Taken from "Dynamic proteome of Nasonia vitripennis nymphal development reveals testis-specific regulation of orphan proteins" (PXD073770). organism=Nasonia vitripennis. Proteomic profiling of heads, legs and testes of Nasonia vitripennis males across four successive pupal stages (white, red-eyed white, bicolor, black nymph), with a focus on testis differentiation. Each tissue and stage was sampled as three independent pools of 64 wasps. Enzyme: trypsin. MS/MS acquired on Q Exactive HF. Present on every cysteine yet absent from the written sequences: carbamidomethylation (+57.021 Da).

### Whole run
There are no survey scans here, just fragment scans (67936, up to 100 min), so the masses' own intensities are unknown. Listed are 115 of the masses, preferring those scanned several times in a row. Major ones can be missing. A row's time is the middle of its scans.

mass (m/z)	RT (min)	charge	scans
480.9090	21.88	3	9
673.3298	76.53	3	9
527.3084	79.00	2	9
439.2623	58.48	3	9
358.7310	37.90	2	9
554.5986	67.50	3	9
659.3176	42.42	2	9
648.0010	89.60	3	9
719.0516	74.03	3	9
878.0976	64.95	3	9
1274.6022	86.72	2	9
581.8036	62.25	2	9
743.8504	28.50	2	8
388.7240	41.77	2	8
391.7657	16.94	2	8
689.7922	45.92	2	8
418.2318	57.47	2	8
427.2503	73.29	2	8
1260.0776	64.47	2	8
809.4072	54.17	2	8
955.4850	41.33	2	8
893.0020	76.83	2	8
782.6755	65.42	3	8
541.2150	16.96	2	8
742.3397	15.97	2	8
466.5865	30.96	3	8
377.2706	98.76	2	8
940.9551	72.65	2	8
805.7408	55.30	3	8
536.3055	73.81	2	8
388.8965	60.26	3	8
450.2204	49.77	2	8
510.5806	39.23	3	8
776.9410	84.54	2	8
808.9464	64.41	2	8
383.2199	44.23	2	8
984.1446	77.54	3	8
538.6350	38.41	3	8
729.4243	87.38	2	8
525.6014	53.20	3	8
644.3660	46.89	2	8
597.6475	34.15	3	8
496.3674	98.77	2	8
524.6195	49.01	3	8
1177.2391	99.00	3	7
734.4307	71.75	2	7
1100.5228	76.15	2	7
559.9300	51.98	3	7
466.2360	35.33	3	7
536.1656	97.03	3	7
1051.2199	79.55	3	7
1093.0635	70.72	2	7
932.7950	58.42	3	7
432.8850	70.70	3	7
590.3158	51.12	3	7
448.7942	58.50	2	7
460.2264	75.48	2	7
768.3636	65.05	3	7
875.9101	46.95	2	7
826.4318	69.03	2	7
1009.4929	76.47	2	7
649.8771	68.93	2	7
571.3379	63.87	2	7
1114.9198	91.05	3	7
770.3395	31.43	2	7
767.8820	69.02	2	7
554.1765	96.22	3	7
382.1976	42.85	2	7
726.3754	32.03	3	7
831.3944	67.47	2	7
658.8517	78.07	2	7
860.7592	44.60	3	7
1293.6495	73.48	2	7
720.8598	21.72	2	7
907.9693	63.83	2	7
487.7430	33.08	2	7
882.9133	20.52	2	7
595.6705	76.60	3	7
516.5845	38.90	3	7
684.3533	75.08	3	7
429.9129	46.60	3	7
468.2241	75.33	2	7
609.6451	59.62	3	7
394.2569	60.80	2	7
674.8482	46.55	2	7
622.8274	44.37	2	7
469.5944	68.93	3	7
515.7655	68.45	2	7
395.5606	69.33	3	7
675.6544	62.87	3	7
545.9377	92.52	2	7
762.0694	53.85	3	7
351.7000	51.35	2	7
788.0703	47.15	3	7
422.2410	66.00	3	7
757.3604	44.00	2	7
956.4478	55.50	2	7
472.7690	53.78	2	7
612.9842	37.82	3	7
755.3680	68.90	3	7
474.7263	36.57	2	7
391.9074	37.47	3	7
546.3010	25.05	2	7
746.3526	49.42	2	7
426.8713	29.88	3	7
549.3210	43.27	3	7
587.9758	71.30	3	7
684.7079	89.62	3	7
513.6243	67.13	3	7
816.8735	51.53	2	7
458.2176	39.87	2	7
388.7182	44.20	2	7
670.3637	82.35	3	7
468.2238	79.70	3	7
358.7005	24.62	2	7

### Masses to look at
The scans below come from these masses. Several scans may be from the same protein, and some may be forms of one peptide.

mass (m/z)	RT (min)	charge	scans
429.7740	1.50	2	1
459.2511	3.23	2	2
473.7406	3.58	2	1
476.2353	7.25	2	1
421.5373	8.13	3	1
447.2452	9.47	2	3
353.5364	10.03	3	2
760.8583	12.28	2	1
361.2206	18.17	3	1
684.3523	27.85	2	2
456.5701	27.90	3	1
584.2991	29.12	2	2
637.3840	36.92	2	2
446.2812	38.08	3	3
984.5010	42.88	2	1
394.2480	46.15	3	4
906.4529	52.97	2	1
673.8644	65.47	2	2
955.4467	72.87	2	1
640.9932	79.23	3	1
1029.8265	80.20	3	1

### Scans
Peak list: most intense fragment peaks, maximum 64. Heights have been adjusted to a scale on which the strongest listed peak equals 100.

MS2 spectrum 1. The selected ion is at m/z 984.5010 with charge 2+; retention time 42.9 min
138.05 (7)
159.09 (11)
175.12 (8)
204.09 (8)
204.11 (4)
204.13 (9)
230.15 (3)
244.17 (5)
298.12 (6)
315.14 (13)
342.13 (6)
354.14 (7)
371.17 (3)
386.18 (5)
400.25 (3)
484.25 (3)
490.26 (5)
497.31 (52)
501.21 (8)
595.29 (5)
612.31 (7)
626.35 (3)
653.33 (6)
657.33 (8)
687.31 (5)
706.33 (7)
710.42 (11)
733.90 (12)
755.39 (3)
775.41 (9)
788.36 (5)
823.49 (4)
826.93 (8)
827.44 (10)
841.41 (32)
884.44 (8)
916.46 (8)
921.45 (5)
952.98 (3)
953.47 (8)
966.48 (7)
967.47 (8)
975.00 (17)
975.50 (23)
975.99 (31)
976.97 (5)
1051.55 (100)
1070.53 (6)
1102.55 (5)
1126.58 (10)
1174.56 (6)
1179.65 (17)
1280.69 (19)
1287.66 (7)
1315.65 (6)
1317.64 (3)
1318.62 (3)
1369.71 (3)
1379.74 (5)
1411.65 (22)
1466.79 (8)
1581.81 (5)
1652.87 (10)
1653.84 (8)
Best match: WQADSVTKPLPSPSPNSR selected as M+1
Estimated confidence: 0.90
Also possible: none close
Protein: Peroxidase (A0A7M7GCJ2)
Fragment ions:
m/z 159.09: Imm-W
m/z 175.12: y1
m/z 230.15: int. TK
m/z 298.12: b2-NH3
m/z 315.14: b2
m/z 386.18: b3
m/z 501.21: b4
m/z 657.33: y6
m/z 687.31: b6
m/z 733.90: y14 2+
m/z 788.36: b7
m/z 826.93: y16 2+
m/z 841.41: y8
m/z 916.46: b8
m/z 975.00: parent-H2O 2+
m/z 975.50: parent-NH3 2+
m/z 1051.55: y10
m/z 1126.58: b10
m/z 1179.65: y11
m/z 1280.69: y12
m/z 1379.74: y13
m/z 1466.79: y14
m/z 1581.81: y15
m/z 1652.87: y16

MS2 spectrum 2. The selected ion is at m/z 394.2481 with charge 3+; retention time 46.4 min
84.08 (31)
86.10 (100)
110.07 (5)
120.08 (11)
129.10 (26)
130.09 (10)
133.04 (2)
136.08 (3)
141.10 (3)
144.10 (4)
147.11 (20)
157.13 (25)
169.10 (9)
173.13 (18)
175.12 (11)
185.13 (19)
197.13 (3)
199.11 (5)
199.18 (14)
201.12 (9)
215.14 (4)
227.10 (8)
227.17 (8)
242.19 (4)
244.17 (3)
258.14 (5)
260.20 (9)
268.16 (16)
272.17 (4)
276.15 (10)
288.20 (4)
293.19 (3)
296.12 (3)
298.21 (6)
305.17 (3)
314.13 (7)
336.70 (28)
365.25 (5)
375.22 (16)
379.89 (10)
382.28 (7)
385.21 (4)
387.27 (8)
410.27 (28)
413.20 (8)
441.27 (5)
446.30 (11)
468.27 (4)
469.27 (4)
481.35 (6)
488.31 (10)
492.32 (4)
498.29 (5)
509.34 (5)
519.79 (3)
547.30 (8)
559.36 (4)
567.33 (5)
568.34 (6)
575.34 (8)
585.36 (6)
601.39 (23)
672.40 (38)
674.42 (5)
Best match: KLPAVPESVLK
Estimated confidence: 0.99
Also possible: none close
Protein: Large ribosomal subunit protein uL30 (100122272, A0A7M7QV56)
Fragment ions:
m/z 84.08: Imm-K-NH3
m/z 86.10: Imm-L/I
m/z 129.10: y1-H2O
m/z 130.09: y1-NH3
m/z 147.11: y1
m/z 197.13: b4-NH3 2+
m/z 215.14: y4-NH3 2+
m/z 242.19: b2
m/z 260.20: y2
m/z 268.16: int. PAV
m/z 296.12: int. PES-H2O
m/z 314.13: int. PES
m/z 336.70: y6 2+
m/z 382.28: a4
m/z 410.27: b4
m/z 413.20: int. VPES
m/z 446.30: y4
m/z 481.35: a5
m/z 492.32: b5-NH3
m/z 509.34: b5
m/z 575.34: y5

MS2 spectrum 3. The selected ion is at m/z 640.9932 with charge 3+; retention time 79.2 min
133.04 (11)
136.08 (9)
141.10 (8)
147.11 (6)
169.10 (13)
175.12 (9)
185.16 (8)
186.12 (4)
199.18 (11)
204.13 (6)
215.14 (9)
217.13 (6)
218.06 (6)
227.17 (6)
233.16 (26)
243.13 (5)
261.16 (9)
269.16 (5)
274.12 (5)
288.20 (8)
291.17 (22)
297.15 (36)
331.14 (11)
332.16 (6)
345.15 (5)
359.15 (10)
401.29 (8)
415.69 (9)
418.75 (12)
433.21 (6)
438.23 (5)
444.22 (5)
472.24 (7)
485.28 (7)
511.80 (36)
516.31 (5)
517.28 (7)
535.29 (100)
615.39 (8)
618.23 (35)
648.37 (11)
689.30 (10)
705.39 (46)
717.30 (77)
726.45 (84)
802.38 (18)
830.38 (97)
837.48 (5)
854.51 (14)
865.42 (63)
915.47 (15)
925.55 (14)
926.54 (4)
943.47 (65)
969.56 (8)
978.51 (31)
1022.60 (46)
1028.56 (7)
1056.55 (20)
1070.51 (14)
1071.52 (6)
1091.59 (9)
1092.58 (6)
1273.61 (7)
Best match: RGDCEVILLCGLPFSGK
Estimated confidence: 0.99
Also possible: none close
Protein: Uncharacterized protein (A0A7M7LJU2)
Fragment ions:
m/z 133.04: Imm-C(cam)
m/z 147.11: y1
m/z 186.12: y2-H2O
m/z 199.18: int. IL-CO
m/z 204.13: y2
m/z 218.06: int. CG
m/z 227.17: int. IL
m/z 274.12: int. LC
m/z 291.17: y3
m/z 331.14: int. LCG
m/z 332.16: int. PFS
m/z 359.15: b6 2+
m/z 415.69: b7 2+
m/z 433.21: y8 2+
m/z 438.23: y4
m/z 444.22: int. LLCG
m/z 472.24: b8 2+
m/z 517.28: y5-H2O
m/z 535.29: y5
m/z 618.23: b5
m/z 648.37: y6
m/z 705.39: y7
m/z 717.30: b6
m/z 802.38: a7
m/z 830.38: b7
m/z 865.42: y8
m/z 915.47: a8
m/z 943.47: b8
m/z 978.51: y9
m/z 1028.56: a9
m/z 1056.55: b9
m/z 1091.59: y10

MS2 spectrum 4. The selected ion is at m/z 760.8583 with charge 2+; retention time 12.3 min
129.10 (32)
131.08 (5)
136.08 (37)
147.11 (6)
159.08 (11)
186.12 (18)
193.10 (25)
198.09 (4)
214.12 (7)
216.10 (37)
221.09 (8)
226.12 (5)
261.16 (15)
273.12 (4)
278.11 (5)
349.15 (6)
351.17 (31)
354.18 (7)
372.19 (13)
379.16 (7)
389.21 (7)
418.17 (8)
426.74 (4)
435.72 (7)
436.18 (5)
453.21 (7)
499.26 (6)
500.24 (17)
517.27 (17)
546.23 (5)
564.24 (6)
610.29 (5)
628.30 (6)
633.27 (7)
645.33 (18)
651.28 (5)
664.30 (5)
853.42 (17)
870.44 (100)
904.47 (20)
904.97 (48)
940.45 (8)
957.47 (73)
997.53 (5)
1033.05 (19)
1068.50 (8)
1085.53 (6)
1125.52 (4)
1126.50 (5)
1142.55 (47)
Best match: SAGYGQSPQQQQNK
Estimated confidence: 0.99
Also possible: none close
Protein: Uncharacterized protein (A0A7M7LJU2)
Fragment ions:
m/z 129.10: y1-H2O
m/z 131.08: a2
m/z 136.08: Imm-Y
m/z 147.11: y1
m/z 159.08: b2
m/z 193.10: int. GY-CO
m/z 198.09: b3-H2O
m/z 216.10: b3
m/z 221.09: int. GY
m/z 226.12: int. PQ
m/z 261.16: y2
m/z 273.12: int. GQS
m/z 278.11: int. GYG
m/z 349.15: int. YGQ
m/z 351.17: a4
m/z 354.18: int. PQQ
m/z 372.19: y3-NH3
m/z 379.16: b4
m/z 389.21: y3
m/z 418.17: b5-H2O
m/z 435.72: y7 2+
m/z 436.18: b5
m/z 499.26: y4-H2O
m/z 500.24: y4-NH3
m/z 517.27: y4
m/z 546.23: b6-H2O
m/z 564.24: b6
m/z 610.29: int. PQQQQ
m/z 628.30: y5-NH3
m/z 633.27: b7-H2O
m/z 645.33: y5
m/z 651.28: b7
m/z 853.42: y7-NH3
m/z 870.44: y7
m/z 940.45: y8-NH3
m/z 957.47: y8
m/z 1068.50: y9-NH3
m/z 1085.53: y9
m/z 1125.52: y10-NH3
m/z 1142.55: y10

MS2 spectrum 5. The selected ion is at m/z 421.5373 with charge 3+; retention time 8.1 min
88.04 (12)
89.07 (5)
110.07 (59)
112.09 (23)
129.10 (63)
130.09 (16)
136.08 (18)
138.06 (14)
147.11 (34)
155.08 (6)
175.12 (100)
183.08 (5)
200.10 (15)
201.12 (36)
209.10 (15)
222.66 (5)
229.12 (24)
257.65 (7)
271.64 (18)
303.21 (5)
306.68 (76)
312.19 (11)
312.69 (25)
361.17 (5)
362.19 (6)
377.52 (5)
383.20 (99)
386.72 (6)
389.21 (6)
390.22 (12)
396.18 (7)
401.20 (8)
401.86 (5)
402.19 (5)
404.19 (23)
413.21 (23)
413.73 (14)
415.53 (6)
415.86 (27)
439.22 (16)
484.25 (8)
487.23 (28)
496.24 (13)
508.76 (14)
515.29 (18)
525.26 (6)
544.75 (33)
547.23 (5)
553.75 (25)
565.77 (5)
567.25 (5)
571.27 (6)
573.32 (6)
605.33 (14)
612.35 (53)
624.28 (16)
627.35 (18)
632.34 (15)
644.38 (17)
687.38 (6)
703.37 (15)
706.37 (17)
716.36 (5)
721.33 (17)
Best match: DNRRPGYNDR
Estimated confidence: 0.99
Also possible: none close
Protein: Uncharacterized protein (A0A7M7LJU2)
Fragment ions:
m/z 88.04: a1
m/z 112.09: Imm-R-NH3
m/z 136.08: Imm-Y
m/z 175.12: y1
m/z 271.64: b4 2+
m/z 361.17: y6 2+
m/z 383.20: y9 3+
m/z 404.19: y3
m/z 415.53: parent-H2O 3+
m/z 415.86: parent-NH3 3+
m/z 439.22: y7 2+
m/z 487.23: b8 2+
m/z 508.76: y8-NH3 2+
m/z 525.26: b4-NH3
m/z 544.75: b9 2+
m/z 565.77: y9-NH3 2+
m/z 567.25: y4
m/z 624.28: y5
m/z 721.33: y6

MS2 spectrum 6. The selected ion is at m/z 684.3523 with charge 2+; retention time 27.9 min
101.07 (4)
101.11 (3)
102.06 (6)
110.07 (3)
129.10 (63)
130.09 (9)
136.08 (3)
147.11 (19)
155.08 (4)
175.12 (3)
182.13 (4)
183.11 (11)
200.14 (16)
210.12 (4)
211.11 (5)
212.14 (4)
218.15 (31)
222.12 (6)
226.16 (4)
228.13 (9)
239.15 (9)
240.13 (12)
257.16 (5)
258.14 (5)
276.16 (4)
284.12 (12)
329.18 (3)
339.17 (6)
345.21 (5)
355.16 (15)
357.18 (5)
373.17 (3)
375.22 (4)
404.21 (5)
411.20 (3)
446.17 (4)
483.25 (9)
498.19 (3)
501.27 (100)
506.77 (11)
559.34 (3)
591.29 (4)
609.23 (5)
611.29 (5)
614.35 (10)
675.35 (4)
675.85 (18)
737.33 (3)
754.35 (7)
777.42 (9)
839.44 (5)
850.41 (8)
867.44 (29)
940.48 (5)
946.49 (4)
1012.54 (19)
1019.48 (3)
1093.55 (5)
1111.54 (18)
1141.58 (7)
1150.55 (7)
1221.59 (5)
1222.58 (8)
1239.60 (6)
Best match: KQGNYYIPGEAK
Estimated confidence: 0.99
Also possible: none close
Protein: Large ribosomal subunit protein uL30 (100122272, A0A7M7QV56)
Fragment ions:
m/z 101.07: Imm-Q
m/z 101.11: a1
m/z 102.06: Imm-E
m/z 129.10: y1-H2O
m/z 130.09: y1-NH3
m/z 136.08: Imm-Y
m/z 147.11: y1
m/z 155.08: int. PG
m/z 200.14: y2-H2O
m/z 218.15: y2
m/z 239.15: b2-H2O
m/z 240.13: b2-NH3
m/z 257.16: b2
m/z 284.12: int. PGE
m/z 329.18: y3-H2O
m/z 355.16: int. PGEA
m/z 404.21: y4
m/z 411.20: b4-NH3
m/z 483.25: y5-H2O
m/z 501.27: y5
m/z 591.29: b5
m/z 614.35: y6
m/z 675.35: parent-H2O 2+
m/z 737.33: b6-NH3
m/z 754.35: b6
m/z 777.42: y7
m/z 839.44: a7
m/z 850.41: b7-NH3
m/z 867.44: b7
m/z 940.48: y8
m/z 946.49: b8-H2O
m/z 1111.54: y10
m/z 1150.55: b10
m/z 1221.59: b11
m/z 1222.58: y11-NH3
m/z 1239.60: y11

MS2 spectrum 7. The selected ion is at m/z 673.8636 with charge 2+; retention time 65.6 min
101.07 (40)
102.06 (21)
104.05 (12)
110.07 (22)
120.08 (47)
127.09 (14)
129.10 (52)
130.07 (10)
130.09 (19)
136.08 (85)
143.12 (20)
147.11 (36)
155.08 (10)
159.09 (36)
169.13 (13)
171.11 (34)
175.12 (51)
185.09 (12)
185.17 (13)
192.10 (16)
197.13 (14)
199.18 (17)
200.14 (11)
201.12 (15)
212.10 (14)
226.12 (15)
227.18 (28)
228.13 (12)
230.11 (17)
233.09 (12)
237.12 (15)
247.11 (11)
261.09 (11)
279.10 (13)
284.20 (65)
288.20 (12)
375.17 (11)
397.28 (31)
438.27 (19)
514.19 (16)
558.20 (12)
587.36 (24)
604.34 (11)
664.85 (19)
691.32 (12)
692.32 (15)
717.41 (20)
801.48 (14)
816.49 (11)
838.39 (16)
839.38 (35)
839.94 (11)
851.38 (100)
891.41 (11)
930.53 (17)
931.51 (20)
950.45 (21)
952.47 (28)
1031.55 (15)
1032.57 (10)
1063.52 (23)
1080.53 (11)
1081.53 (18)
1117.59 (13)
Best match: AVILVPSDEEFK
Estimated confidence: 0.90
Also possible: none close
Protein: Uncharacterized protein (A0A7M7LJU2)
Fragment ions:
m/z 102.06: Imm-E
m/z 120.08: Imm-F
m/z 129.10: y1-H2O
m/z 130.09: y1-NH3
m/z 143.12: a2
m/z 147.11: y1
m/z 171.11: b2
m/z 284.20: b3
m/z 397.28: b4
m/z 558.20: int. PSDEE
m/z 851.38: y7
m/z 950.45: y8
m/z 1063.52: y9

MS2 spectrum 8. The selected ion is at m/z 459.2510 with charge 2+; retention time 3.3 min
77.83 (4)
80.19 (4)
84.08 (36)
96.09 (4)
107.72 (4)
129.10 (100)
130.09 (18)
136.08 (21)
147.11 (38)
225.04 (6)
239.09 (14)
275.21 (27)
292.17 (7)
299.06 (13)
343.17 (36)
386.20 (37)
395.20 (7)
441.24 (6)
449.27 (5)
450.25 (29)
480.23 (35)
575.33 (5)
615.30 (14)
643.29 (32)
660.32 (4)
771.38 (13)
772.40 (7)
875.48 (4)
Best match: RADHYKK
Estimated confidence: 0.98
Also possible: none close
Protein: Large ribosomal subunit protein uL30 (100122272, A0A7M7QV56)
Fragment ions:
m/z 84.08: Imm-K-NH3
m/z 129.10: y1-H2O
m/z 130.09: y1-NH3
m/z 136.08: Imm-Y
m/z 147.11: y1
m/z 275.21: y2
m/z 292.17: int. YK
m/z 343.17: b3
m/z 386.20: b6 2+
m/z 450.25: parent-H2O 2+
m/z 480.23: b4
m/z 575.33: y4
m/z 615.30: a5
m/z 643.29: b5
m/z 771.38: b6

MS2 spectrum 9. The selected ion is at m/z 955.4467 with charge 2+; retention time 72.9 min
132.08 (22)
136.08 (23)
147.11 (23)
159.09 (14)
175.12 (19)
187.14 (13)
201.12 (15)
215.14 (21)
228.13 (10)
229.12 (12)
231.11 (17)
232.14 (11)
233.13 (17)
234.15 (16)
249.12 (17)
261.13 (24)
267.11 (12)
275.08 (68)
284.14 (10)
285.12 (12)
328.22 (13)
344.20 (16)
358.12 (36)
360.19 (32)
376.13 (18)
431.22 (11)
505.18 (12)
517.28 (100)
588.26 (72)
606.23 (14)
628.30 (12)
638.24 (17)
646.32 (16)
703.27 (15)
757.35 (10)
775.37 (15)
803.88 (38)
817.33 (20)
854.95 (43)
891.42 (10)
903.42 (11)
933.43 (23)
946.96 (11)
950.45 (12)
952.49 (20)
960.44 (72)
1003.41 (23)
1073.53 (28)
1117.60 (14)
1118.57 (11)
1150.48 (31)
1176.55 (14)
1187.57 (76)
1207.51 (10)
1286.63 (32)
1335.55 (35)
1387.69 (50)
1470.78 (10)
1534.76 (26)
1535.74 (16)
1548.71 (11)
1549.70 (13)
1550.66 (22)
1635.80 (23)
Best match: NCTFTVNLGQEEPWSK
Estimated confidence: 0.90
Also possible: none close
Protein: Uncharacterized protein (A0A7M7LJU2)
Fragment ions:
m/z 147.11: y1
m/z 159.09: Imm-W
m/z 201.12: int. TV
m/z 228.13: int. NL
m/z 234.15: y2
m/z 275.08: b2
m/z 284.14: int. PW
m/z 358.12: b3-H2O
m/z 376.13: b3
m/z 505.18: b4-H2O
m/z 517.28: y4
m/z 606.23: b5-H2O
m/z 628.30: y5-H2O
m/z 646.32: y5
m/z 757.35: y6-H2O
m/z 775.37: y6
m/z 903.42: y7
m/z 933.43: b8-NH3
m/z 960.44: y8
m/z 1073.53: y9
m/z 1187.57: y10
m/z 1286.63: y11
m/z 1387.69: y12
m/z 1534.76: y13
m/z 1635.80: y14
Probably mixed in: FTLSQGQFWNDPDNDK, charge 2, m/z 956.43; its peaks: b2 249.12, y5 588.26, y8 1003.41, y9 1150.48, y11 1335.55

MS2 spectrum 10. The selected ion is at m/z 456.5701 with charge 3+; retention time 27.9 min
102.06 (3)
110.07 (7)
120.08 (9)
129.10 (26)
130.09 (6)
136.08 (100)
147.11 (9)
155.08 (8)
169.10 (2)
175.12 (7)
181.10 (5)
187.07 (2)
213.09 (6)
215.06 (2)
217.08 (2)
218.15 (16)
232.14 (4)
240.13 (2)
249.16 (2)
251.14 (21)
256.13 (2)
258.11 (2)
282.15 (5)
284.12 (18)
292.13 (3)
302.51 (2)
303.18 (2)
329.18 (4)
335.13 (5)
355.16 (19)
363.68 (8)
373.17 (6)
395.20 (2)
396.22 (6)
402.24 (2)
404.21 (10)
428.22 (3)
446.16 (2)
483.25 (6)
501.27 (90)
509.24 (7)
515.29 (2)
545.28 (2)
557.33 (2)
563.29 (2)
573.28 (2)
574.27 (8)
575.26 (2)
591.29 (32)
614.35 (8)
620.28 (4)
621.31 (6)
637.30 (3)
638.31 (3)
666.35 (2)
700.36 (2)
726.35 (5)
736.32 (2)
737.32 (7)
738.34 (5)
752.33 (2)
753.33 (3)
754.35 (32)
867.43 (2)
Same neutral mass as scan 6, at another charge and at about the same time. The peaks in common include that scan's b5, b6, b7, y1, y2, y4, y5 and y6.
Best match: KQGNYYIPGEAK
Estimated confidence: 0.99
Also possible: none close
Protein: Large ribosomal subunit protein uL30 (100122272, A0A7M7QV56)
Fragment ions:
m/z 102.06: Imm-E
m/z 120.08: b2-H2O 2+
m/z 129.10: y1-H2O
m/z 130.09: y1-NH3
m/z 136.08: Imm-Y
m/z 147.11: y1
m/z 155.08: int. PG
m/z 187.07: int. GE
m/z 218.15: y2
m/z 240.13: b2-NH3
m/z 251.14: y5 2+
m/z 258.11: int. GEA
m/z 284.12: int. PGE
m/z 329.18: y3-H2O
m/z 335.13: int. GNY
m/z 355.16: int. PGEA
m/z 404.21: y4
m/z 428.22: b4
m/z 483.25: y5-H2O
m/z 501.27: y5
m/z 563.29: a5
m/z 573.28: b5-H2O
m/z 574.27: b5-NH3
m/z 591.29: b5
m/z 614.35: y6
m/z 726.35: a6
m/z 737.32: b6-NH3
m/z 754.35: b6
m/z 867.43: b7
Probably mixed in: FKAPAPDQNYGR, charge 3, m/z 455.23; its peaks: y1 175.12, y2 232.14, y3 395.20, y4 509.24, y5 637.30, y6 752.33

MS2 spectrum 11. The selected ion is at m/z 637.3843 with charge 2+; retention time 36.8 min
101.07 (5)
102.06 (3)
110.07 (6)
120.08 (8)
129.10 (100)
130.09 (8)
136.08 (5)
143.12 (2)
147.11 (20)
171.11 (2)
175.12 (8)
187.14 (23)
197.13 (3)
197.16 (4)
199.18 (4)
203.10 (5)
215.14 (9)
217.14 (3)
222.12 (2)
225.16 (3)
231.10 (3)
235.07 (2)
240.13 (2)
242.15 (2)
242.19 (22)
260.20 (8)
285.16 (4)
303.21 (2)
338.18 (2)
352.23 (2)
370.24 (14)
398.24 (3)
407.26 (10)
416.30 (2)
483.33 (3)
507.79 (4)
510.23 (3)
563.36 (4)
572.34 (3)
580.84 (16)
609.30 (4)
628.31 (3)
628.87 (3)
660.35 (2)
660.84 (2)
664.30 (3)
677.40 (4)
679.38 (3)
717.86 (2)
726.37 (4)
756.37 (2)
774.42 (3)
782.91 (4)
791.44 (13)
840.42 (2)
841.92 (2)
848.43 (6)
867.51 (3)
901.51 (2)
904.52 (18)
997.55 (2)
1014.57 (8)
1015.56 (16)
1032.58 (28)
Best match: LKQINNGVFIK
Estimated confidence: 0.99
Also possible: none close
Protein: Large ribosomal subunit protein uL30 (100122272, A0A7M7QV56)
Fragment ions:
m/z 101.07: Imm-Q
m/z 120.08: Imm-F
m/z 129.10: y1-H2O
m/z 130.09: y1-NH3
m/z 147.11: y1
m/z 225.16: b2-NH3
m/z 242.15: int. QI
m/z 242.19: b2
m/z 260.20: y2
m/z 352.23: b3-H2O
m/z 370.24: b3
m/z 407.26: y3
m/z 483.33: b4
m/z 507.79: b9 2+
m/z 563.36: y5
m/z 580.84: y10 2+
m/z 628.87: parent-NH3 2+
m/z 677.40: y6
m/z 774.42: y7-NH3
m/z 791.44: y7
m/z 904.52: y8
m/z 997.55: b9-NH3
m/z 1014.57: b9
m/z 1015.56: y9-NH3
m/z 1032.58: y9

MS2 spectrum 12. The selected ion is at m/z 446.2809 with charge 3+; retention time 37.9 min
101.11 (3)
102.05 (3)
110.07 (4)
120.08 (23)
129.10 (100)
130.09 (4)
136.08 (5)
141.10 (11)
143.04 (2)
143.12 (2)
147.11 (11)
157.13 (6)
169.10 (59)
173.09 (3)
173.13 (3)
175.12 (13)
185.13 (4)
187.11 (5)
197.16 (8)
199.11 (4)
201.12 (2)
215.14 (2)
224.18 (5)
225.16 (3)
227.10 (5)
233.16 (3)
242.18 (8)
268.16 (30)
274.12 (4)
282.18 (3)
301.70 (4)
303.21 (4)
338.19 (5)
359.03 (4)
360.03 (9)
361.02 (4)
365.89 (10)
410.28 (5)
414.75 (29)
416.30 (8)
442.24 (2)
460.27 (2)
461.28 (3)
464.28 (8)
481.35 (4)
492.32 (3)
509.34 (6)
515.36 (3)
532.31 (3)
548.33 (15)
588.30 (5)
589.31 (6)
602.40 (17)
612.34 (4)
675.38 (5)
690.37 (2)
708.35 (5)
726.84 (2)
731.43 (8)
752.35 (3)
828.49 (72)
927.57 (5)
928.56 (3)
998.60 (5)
Relative to scan 2, this peptide measures about 156.10 Da heavier. Shared peaks include that scan's b2, b4 and b5. Shifted by that mass, divided by the ion's charge: that scan's y1 to 303.21 (y2 here), y2 to 416.30 (y3 here), y4 to 602.40 (y5 here), y5 to 731.43 (y6 here), y6 2+ to 414.75 (y7 2+ here).
Best match: KLPAVPESVLKR
Estimated confidence: 0.99
Also possible: none close
Protein: Large ribosomal subunit protein uL30 (100122272, A0A7M7QV56)
Fragment ions:
m/z 101.11: a1
m/z 102.05: Imm-E
m/z 175.12: y1
m/z 224.18: b2-H2O
m/z 225.16: b2-NH3
m/z 242.18: b2
m/z 268.16: int. PAV
m/z 282.18: int. LPA
m/z 301.70: y5 2+
m/z 303.21: y2
m/z 365.89: y10 3+
m/z 410.28: b4
m/z 414.75: y7 2+
m/z 416.30: y3
m/z 461.28: b9 2+
m/z 464.28: y8 2+
m/z 481.35: a5
m/z 492.32: b5-NH3
m/z 509.34: b5
m/z 515.36: y4
m/z 548.33: y10 2+
m/z 602.40: y5
m/z 731.43: y6
m/z 828.49: y7
m/z 927.57: y8
m/z 998.60: y9

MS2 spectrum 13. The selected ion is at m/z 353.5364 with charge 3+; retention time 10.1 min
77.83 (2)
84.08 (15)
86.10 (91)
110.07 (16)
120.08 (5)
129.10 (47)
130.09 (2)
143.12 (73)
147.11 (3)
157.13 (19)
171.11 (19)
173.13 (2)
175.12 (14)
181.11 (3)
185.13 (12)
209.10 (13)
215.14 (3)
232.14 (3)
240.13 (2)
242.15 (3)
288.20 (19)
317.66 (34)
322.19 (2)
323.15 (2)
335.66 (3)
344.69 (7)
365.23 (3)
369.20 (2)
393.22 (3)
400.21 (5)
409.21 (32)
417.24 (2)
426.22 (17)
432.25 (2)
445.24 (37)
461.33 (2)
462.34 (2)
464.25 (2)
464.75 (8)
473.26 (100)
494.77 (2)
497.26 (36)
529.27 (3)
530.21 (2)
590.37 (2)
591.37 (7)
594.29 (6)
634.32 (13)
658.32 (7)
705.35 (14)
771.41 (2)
Best match: IKERDEIR
Estimated confidence: 0.99
Also possible: none close
Protein: Large ribosomal subunit protein uL30 (100122272, A0A7M7QV56)
Fragment ions:
m/z 84.08: Imm-K-NH3
m/z 86.10: Imm-L/I
m/z 175.12: y1
m/z 288.20: y2
m/z 344.69: y5 2+
m/z 400.21: y6-H2O 2+
m/z 409.21: y6 2+
m/z 417.24: y3
m/z 464.25: y7-H2O 2+
m/z 464.75: y7-NH3 2+
m/z 473.26: y7 2+
m/z 529.27: int. KERD

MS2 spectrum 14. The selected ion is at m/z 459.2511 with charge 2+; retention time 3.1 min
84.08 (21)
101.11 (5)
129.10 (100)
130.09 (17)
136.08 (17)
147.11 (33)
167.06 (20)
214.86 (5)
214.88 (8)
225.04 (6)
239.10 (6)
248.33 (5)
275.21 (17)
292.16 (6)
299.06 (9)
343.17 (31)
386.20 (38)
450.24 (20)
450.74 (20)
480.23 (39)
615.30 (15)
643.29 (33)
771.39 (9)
The same precursor as scan 8 and at about the same time. The peaks in common include that scan's b3, b4, b5, b6, b6 2+, y1 and y2.
Best match: RADHYKK
Estimated confidence: 0.90
Also possible: none close
Protein: Large ribosomal subunit protein uL30 (100122272, A0A7M7QV56)
Fragment ions:
m/z 84.08: Imm-K-NH3
m/z 101.11: Imm-K
m/z 129.10: y1-H2O
m/z 130.09: y1-NH3
m/z 136.08: Imm-Y
m/z 147.11: y1
m/z 275.21: y2
m/z 292.16: int. YK
m/z 343.17: b3
m/z 386.20: b6 2+
m/z 450.24: parent-H2O 2+
m/z 450.74: parent-NH3 2+
m/z 480.23: b4
m/z 615.30: a5
m/z 643.29: b5
m/z 771.39: b6

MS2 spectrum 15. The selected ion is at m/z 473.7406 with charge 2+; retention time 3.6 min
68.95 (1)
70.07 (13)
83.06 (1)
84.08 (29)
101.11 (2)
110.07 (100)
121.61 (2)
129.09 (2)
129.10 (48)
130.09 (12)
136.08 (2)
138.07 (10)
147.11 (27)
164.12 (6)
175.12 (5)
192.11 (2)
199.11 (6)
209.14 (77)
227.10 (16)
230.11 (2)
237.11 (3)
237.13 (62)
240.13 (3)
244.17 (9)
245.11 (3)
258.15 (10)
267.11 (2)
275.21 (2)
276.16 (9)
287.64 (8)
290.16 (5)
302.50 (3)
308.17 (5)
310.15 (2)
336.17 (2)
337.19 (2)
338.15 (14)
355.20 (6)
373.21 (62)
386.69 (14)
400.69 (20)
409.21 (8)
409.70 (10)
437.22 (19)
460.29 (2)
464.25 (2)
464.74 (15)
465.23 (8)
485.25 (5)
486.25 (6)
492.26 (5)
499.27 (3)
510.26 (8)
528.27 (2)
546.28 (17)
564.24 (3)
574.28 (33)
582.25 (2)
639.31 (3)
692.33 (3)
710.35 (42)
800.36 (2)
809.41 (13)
Best match: HVAEHPEK
Estimated confidence: 0.99
Also possible: none close
Protein: Uncharacterized protein (A0A7M7LJU2)
Fragment ions:
m/z 70.07: Imm-P
m/z 84.08: Imm-K-NH3
m/z 101.11: Imm-K
m/z 110.07: Imm-H
m/z 129.10: y1-H2O
m/z 130.09: y1-NH3
m/z 147.11: y1
m/z 199.11: int. PE-CO
m/z 209.14: a2
m/z 227.10: int. PE
m/z 237.13: b2
m/z 258.15: y2-H2O
m/z 267.11: int. EH
m/z 276.16: y2
m/z 287.64: b5 2+
m/z 290.16: b3-H2O
m/z 308.17: b3
m/z 336.17: b6 2+
m/z 338.15: int. AEH
m/z 355.20: y3-H2O
m/z 373.21: y3
m/z 400.69: b7 2+
m/z 437.22: b4
m/z 464.74: parent-H2O 2+
m/z 465.23: parent-NH3 2+
m/z 492.26: y4-H2O
m/z 510.26: y4
m/z 546.28: a5
m/z 574.28: b5
m/z 639.31: y5
m/z 692.33: y6-H2O
m/z 710.35: y6
m/z 800.36: b7
m/z 809.41: y7

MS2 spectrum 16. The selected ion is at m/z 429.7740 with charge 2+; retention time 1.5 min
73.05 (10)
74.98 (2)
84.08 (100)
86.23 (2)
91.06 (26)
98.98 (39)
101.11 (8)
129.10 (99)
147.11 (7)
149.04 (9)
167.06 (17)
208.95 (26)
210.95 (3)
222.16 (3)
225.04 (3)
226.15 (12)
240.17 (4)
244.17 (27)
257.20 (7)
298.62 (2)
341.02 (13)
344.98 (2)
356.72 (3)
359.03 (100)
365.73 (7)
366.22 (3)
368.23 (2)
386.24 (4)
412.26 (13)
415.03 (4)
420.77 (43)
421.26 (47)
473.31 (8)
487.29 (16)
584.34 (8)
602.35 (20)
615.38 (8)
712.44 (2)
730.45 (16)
Best match: KKETKPK
Estimated confidence: 0.99
Also possible: none close
Protein: Large ribosomal subunit protein uL30 (100122272, A0A7M7QV56)
Fragment ions:
m/z 84.08: Imm-K-NH3
m/z 101.11: a1
m/z 129.10: y1-H2O
m/z 147.11: y1
m/z 226.15: y2-H2O
m/z 240.17: b2-NH3
m/z 244.17: y2
m/z 257.20: b2
m/z 356.72: b6 2+
m/z 365.73: y6 2+
m/z 368.23: b3-H2O
m/z 386.24: b3
m/z 420.77: parent-H2O 2+
m/z 421.26: parent-NH3 2+
m/z 473.31: y4
m/z 487.29: b4
m/z 584.34: y5-H2O
m/z 602.35: y5
m/z 615.38: b5
m/z 712.44: b6
m/z 730.45: y6

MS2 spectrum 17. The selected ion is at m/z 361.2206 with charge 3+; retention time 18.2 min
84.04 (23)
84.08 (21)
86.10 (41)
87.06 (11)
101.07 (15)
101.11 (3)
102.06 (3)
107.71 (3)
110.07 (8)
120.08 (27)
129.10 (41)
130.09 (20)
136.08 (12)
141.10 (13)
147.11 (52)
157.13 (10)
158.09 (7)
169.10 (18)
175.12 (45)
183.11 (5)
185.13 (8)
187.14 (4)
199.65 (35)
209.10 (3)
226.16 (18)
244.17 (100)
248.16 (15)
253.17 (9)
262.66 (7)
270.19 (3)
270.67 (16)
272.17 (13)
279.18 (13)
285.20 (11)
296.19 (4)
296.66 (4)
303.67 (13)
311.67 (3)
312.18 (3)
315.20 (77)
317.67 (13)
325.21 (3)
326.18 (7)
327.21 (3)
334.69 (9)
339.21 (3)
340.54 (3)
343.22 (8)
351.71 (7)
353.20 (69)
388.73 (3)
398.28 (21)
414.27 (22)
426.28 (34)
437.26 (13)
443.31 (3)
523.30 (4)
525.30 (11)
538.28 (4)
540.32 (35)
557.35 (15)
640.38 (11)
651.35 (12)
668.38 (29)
Best match: IRGVNQVAPK
Estimated confidence: 0.99
Also possible: none close
Protein: Large ribosomal subunit protein uL30 (100122272, A0A7M7QV56)
Fragment ions:
m/z 84.04: Imm-Q-NH3
m/z 84.08: Imm-K-NH3
m/z 86.10: Imm-L/I
m/z 87.06: Imm-N
m/z 101.07: Imm-Q
m/z 101.11: Imm-K
m/z 129.10: y1-H2O
m/z 130.09: y1-NH3
m/z 141.10: int. AP-CO
m/z 147.11: y1
m/z 169.10: int. AP
m/z 226.16: y2-H2O
m/z 244.17: y2
m/z 253.17: b2-NH3
m/z 270.19: b2
m/z 270.67: b5 2+
m/z 315.20: y3
m/z 326.18: b6-NH3 2+
m/z 327.21: b3
m/z 334.69: b6 2+
m/z 398.28: a4
m/z 414.27: y4
m/z 426.28: b4
m/z 523.30: b5-NH3
m/z 525.30: y5-NH3
m/z 540.32: b5
m/z 640.38: a6
m/z 651.35: b6-NH3
m/z 668.38: b6

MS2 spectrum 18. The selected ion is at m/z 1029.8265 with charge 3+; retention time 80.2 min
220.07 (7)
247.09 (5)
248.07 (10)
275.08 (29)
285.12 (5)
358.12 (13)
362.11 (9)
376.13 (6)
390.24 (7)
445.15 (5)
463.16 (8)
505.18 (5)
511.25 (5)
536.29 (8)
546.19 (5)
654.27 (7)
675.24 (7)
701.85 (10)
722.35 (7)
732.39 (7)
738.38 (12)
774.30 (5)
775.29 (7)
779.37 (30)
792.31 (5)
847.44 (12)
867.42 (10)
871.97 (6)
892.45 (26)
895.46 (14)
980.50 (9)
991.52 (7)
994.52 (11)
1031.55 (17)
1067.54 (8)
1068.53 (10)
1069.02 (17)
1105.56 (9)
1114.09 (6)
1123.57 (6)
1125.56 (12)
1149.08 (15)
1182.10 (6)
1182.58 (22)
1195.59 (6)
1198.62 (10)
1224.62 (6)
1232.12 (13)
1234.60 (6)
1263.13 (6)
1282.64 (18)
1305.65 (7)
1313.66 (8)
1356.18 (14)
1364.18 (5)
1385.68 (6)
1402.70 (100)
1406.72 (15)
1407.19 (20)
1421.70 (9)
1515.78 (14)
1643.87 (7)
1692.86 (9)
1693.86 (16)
Best match: NCTFTVN[+0.9840]LGQEEPWSKDVLEGYQSVGK selected as M+1
Estimated confidence: 0.45
Also possible: NCTFTVNLGQ[+0.9840]EEPWSKDVLEGYQSVGK selected as M+1 (confidence 0.45)
Protein: Uncharacterized protein (A0A7M7LJU2)
Fragment ions for the first candidate:
m/z 247.09: a2
m/z 275.08: b2
m/z 358.12: b3-H2O
m/z 376.13: b3
m/z 390.24: y4
m/z 505.18: b4-H2O
m/z 738.38: y7
m/z 867.42: y8
m/z 980.50: y9
m/z 1068.53: y19 2+
m/z 1069.02: y19 2+ M+1
m/z 1182.58: y21 2+
m/z 1232.12: y22 2+
m/z 1282.64: y23 2+
m/z 1305.65: y12-NH3
m/z 1356.18: y24 2+
m/z 1692.86: y15
m/z 1693.86: y15 M+1

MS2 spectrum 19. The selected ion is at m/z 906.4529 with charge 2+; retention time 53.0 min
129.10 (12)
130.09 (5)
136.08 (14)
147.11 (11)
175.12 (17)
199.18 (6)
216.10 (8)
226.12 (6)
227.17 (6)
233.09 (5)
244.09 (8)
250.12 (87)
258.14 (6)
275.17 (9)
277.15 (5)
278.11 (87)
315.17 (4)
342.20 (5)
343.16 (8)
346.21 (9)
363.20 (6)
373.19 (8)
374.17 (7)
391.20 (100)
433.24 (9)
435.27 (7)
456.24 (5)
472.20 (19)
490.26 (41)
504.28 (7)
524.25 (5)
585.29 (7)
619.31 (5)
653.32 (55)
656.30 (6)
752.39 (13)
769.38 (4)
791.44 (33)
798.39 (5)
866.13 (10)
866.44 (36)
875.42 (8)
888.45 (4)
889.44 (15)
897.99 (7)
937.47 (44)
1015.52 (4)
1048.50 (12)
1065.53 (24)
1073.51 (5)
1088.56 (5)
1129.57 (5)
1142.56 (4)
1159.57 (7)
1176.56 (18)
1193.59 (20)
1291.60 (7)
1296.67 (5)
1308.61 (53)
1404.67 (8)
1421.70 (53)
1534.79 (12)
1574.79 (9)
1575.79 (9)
Best match: NYILDQQANVYGSAQK
Estimated confidence: 0.99
Also possible: none close
Protein: Uncharacterized protein (A0A7M7LJU2)
Fragment ions:
m/z 129.10: y1-H2O
m/z 130.09: y1-NH3
m/z 136.08: Imm-Y
m/z 147.11: y1
m/z 199.18: int. IL-CO
m/z 216.10: int. GSA
m/z 227.17: int. IL
m/z 244.09: int. DQ
m/z 250.12: a2
m/z 258.14: y2-NH3
m/z 275.17: y2
m/z 277.15: int. YI
m/z 278.11: b2
m/z 342.20: int. ILD
m/z 346.21: y3
m/z 363.20: a3
m/z 373.19: b3-H2O
m/z 374.17: b3-NH3
m/z 391.20: b3
m/z 433.24: y4
m/z 490.26: y5
m/z 504.28: b4
m/z 619.31: b5
m/z 653.32: y6
m/z 752.39: y7
m/z 866.44: y8
m/z 875.42: b7
m/z 937.47: y9
m/z 1048.50: y10-NH3
m/z 1065.53: y10
m/z 1159.57: b10
m/z 1176.56: y11-NH3
m/z 1193.59: y11
m/z 1291.60: y12-NH3
m/z 1308.61: y12
m/z 1404.67: y13-NH3
m/z 1421.70: y13
m/z 1534.79: y14

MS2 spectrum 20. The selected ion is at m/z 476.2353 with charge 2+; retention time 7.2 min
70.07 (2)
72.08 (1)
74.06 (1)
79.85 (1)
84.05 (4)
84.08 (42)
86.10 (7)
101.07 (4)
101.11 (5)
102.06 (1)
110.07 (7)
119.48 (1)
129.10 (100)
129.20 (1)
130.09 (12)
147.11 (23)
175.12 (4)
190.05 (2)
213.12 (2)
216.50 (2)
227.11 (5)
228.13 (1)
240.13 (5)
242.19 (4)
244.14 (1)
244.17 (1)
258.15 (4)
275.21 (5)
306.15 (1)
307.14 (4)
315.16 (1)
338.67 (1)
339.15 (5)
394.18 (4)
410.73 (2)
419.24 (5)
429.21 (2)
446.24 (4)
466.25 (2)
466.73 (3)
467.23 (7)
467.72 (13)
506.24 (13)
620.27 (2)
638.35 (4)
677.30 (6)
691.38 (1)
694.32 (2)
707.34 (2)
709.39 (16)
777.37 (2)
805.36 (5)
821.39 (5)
Best match: SRFDNGQK
Estimated confidence: 0.98
Also possible: none close
Protein: Uncharacterized protein (A0A7M7LJU2)
Fragment ions:
m/z 84.05: Imm-Q-NH3
m/z 84.08: Imm-K-NH3
m/z 101.07: Imm-Q
m/z 101.11: Imm-K
m/z 129.10: y1-H2O
m/z 130.09: y1-NH3
m/z 147.11: y1
m/z 227.11: b2-NH3
m/z 244.14: b2
m/z 258.15: y2-NH3
m/z 315.16: y3-NH3
m/z 339.15: b6 2+
m/z 394.18: b7-H2O 2+
m/z 429.21: y4-NH3
m/z 446.24: y4
m/z 467.23: parent-H2O 2+
m/z 467.72: parent-NH3 2+
m/z 506.24: b4
m/z 620.27: b5
m/z 677.30: b6
m/z 777.37: a7
m/z 805.36: b7

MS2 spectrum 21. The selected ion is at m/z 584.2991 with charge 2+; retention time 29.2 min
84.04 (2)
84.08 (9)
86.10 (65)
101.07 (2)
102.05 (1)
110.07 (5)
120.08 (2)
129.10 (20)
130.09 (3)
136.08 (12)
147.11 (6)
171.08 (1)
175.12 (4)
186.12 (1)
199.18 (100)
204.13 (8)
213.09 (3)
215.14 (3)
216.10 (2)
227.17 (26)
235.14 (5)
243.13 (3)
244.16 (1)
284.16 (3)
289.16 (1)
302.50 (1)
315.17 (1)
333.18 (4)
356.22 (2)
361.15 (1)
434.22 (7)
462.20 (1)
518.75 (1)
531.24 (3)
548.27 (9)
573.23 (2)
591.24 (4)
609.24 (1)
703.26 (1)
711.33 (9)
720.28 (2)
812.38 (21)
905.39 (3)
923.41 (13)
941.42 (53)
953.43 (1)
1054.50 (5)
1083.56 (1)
Best match: LIETYNTEGK
Estimated confidence: 0.99
Also possible: none close
Protein: Uncharacterized protein (A0A7M7LJU2)
Fragment ions:
m/z 84.04: Imm-E-H2O
m/z 84.08: Imm-K-NH3
m/z 86.10: Imm-L/I
m/z 102.05: Imm-E
m/z 129.10: y1-H2O
m/z 130.09: y1-NH3
m/z 136.08: Imm-Y
m/z 147.11: y1
m/z 186.12: y2-H2O
m/z 199.18: a2
m/z 204.13: y2
m/z 215.14: int. IE-CO
m/z 216.10: int. NT
m/z 227.17: b2
m/z 243.13: int. IE
m/z 315.17: y3-H2O
m/z 333.18: y3
m/z 356.22: b3
m/z 434.22: y4
m/z 518.75: y9-H2O 2+
m/z 531.24: y5-NH3
m/z 548.27: y5
m/z 711.33: y6
m/z 812.38: y7
m/z 923.41: y8-H2O
m/z 941.42: y8
m/z 1054.50: y9

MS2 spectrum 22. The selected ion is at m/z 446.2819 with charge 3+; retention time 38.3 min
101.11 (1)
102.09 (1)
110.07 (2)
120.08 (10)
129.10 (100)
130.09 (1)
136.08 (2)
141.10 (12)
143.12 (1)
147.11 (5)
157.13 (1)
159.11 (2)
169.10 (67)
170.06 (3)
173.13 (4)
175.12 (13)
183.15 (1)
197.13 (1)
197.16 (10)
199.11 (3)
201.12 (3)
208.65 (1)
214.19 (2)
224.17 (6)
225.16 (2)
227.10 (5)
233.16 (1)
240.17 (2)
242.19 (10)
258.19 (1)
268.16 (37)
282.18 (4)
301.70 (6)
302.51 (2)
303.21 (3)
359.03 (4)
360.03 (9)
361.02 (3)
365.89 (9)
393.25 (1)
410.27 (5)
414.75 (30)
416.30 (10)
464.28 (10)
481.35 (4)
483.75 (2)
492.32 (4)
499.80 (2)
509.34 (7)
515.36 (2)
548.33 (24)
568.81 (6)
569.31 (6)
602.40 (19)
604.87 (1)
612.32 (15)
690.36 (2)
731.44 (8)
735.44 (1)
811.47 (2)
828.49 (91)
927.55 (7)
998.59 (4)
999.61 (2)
Same precursor as scan 12 and at about the same time. Shared peaks include scan 12's y6, y7, y7 2+, y8, y8 2+, y9, y10 2+ and y10 3+.
Best match: KLPAVPESVLKR
Estimated confidence: 0.99
Also possible: none close
Protein: Large ribosomal subunit protein uL30 (100122272, A0A7M7QV56)
Fragment ions:
m/z 101.11: a1
m/z 141.10: int. PA-CO
m/z 169.10: int. PA
m/z 175.12: y1
m/z 197.13: b4-NH3 2+
m/z 199.11: int. PE-CO
m/z 208.65: y3 2+
m/z 214.19: a2
m/z 224.17: b2-H2O
m/z 225.16: b2-NH3
m/z 227.10: int. PE
m/z 242.19: b2
m/z 258.19: y4 2+
m/z 268.16: int. PAV
m/z 282.18: int. LPA
m/z 301.70: y5 2+
m/z 303.21: y2
m/z 365.89: y10 3+
m/z 393.25: b4-NH3
m/z 410.27: b4
m/z 414.75: y7 2+
m/z 416.30: y3
m/z 464.28: y8 2+
m/z 481.35: a5
m/z 492.32: b5-NH3
m/z 499.80: y9 2+
m/z 509.34: b5
m/z 515.36: y4
m/z 548.33: y10 2+
m/z 602.40: y5
m/z 604.87: y11 2+
m/z 731.44: y6
m/z 735.44: b7
m/z 811.47: y7-NH3
m/z 828.49: y7
m/z 927.55: y8
m/z 998.59: y9

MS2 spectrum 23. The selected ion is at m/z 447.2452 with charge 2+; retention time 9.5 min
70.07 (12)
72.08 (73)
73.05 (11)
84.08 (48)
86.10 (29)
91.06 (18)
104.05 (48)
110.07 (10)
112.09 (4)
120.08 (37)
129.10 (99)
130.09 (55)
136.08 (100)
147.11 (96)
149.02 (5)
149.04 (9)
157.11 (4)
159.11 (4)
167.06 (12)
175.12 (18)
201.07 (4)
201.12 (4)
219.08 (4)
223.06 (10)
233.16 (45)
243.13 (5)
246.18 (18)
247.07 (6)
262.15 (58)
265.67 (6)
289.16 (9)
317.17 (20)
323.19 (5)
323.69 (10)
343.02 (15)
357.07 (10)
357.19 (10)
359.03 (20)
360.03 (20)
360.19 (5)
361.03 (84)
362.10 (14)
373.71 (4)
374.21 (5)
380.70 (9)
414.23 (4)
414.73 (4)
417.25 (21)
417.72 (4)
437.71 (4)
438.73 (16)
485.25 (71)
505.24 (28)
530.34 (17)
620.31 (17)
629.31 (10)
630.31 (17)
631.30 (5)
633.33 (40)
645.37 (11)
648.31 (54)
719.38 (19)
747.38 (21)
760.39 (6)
Best match: RAEQYVK
Estimated confidence: 0.85
Also possible: none close
Protein: Large ribosomal subunit protein uL30 (100122272, A0A7M7QV56)
Fragment ions:
m/z 72.08: Imm-V
m/z 84.08: Imm-K-NH3
m/z 112.09: Imm-R-NH3
m/z 129.10: y1-H2O
m/z 130.09: y1-NH3
m/z 136.08: Imm-Y
m/z 147.11: y1
m/z 243.13: b4 2+
m/z 246.18: y2
m/z 357.19: b3
m/z 438.73: parent-NH3 2+
m/z 485.25: b4
m/z 620.31: a5
m/z 648.31: b5
m/z 719.38: a6
m/z 747.38: b6

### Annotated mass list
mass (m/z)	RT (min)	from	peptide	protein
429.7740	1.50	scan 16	KKETKPK	Large ribosomal subunit protein uL30 (A0A7M7QV56)
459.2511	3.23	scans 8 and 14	RADHYKK	Large ribosomal subunit protein uL30 (A0A7M7QV56)
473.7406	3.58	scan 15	HVAEHPEK	Uncharacterized protein (A0A7M7LJU2)
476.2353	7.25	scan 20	SRFDNGQK	Uncharacterized protein (A0A7M7LJU2)
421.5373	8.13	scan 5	DNRRPGYNDR	Uncharacterized protein (A0A7M7LJU2)
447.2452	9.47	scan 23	RAEQYVK	Large ribosomal subunit protein uL30 (A0A7M7QV56)
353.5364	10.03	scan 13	IKERDEIR	Large ribosomal subunit protein uL30 (A0A7M7QV56)
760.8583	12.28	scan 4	SAGYGQSPQQQQNK	Uncharacterized protein (A0A7M7LJU2)
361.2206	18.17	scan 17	IRGVNQVAPK	Large ribosomal subunit protein uL30 (A0A7M7QV56)
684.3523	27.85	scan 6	KQGNYYIPGEAK	Large ribosomal subunit protein uL30 (A0A7M7QV56)
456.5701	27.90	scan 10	KQGNYYIPGEAK	Large ribosomal subunit protein uL30 (A0A7M7QV56)
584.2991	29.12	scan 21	LIETYNTEGK	Uncharacterized protein (A0A7M7LJU2)
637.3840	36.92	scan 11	LKQINNGVFIK	Large ribosomal subunit protein uL30 (A0A7M7QV56)
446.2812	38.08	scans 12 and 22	KLPAVPESVLKR	Large ribosomal subunit protein uL30 (A0A7M7QV56)
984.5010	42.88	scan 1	WQADSVTKPLPSPSPNSR selected as M+1	Peroxidase (A0A7M7GCJ2)
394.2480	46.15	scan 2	KLPAVPESVLK	Large ribosomal subunit protein uL30 (A0A7M7QV56)
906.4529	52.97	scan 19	NYILDQQANVYGSAQK	Uncharacterized protein (A0A7M7LJU2)
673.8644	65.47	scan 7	AVILVPSDEEFK	Uncharacterized protein (A0A7M7LJU2)
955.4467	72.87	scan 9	NCTFTVNLGQEEPWSK	Uncharacterized protein (A0A7M7LJU2)
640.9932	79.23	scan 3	RGDCEVILLCGLPFSGK	Uncharacterized protein (A0A7M7LJU2)
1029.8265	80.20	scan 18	NCTFTVN[+0.9840]LGQEEPWSKDVLEGYQSVGK selected as M+1 (uncertain)	Uncharacterized protein (A0A7M7LJU2)

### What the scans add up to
- Scans 2, 6, 8, 10, 11, 12, 13, 14, 16, 17, 22 and 23: 9 peptides of Large ribosomal subunit protein uL30 (100122272, A0A7M7QV56). These scans cover residues 18-24, 30-41, 60-66, 73-79, 83-90, 97-108, 115-124 and 134-144 of its 268 residues.
- Scans 3, 4, 5, 7, 9, 15, 18, 19, 20 and 21: 10 peptides of Uncharacterized protein (A0A7M7LJU2). These scans cover residues 662-688, 704-720, 727-734, 787-802, 815-826, 878-901, 903-910 and 919-928 of its 1183 residues.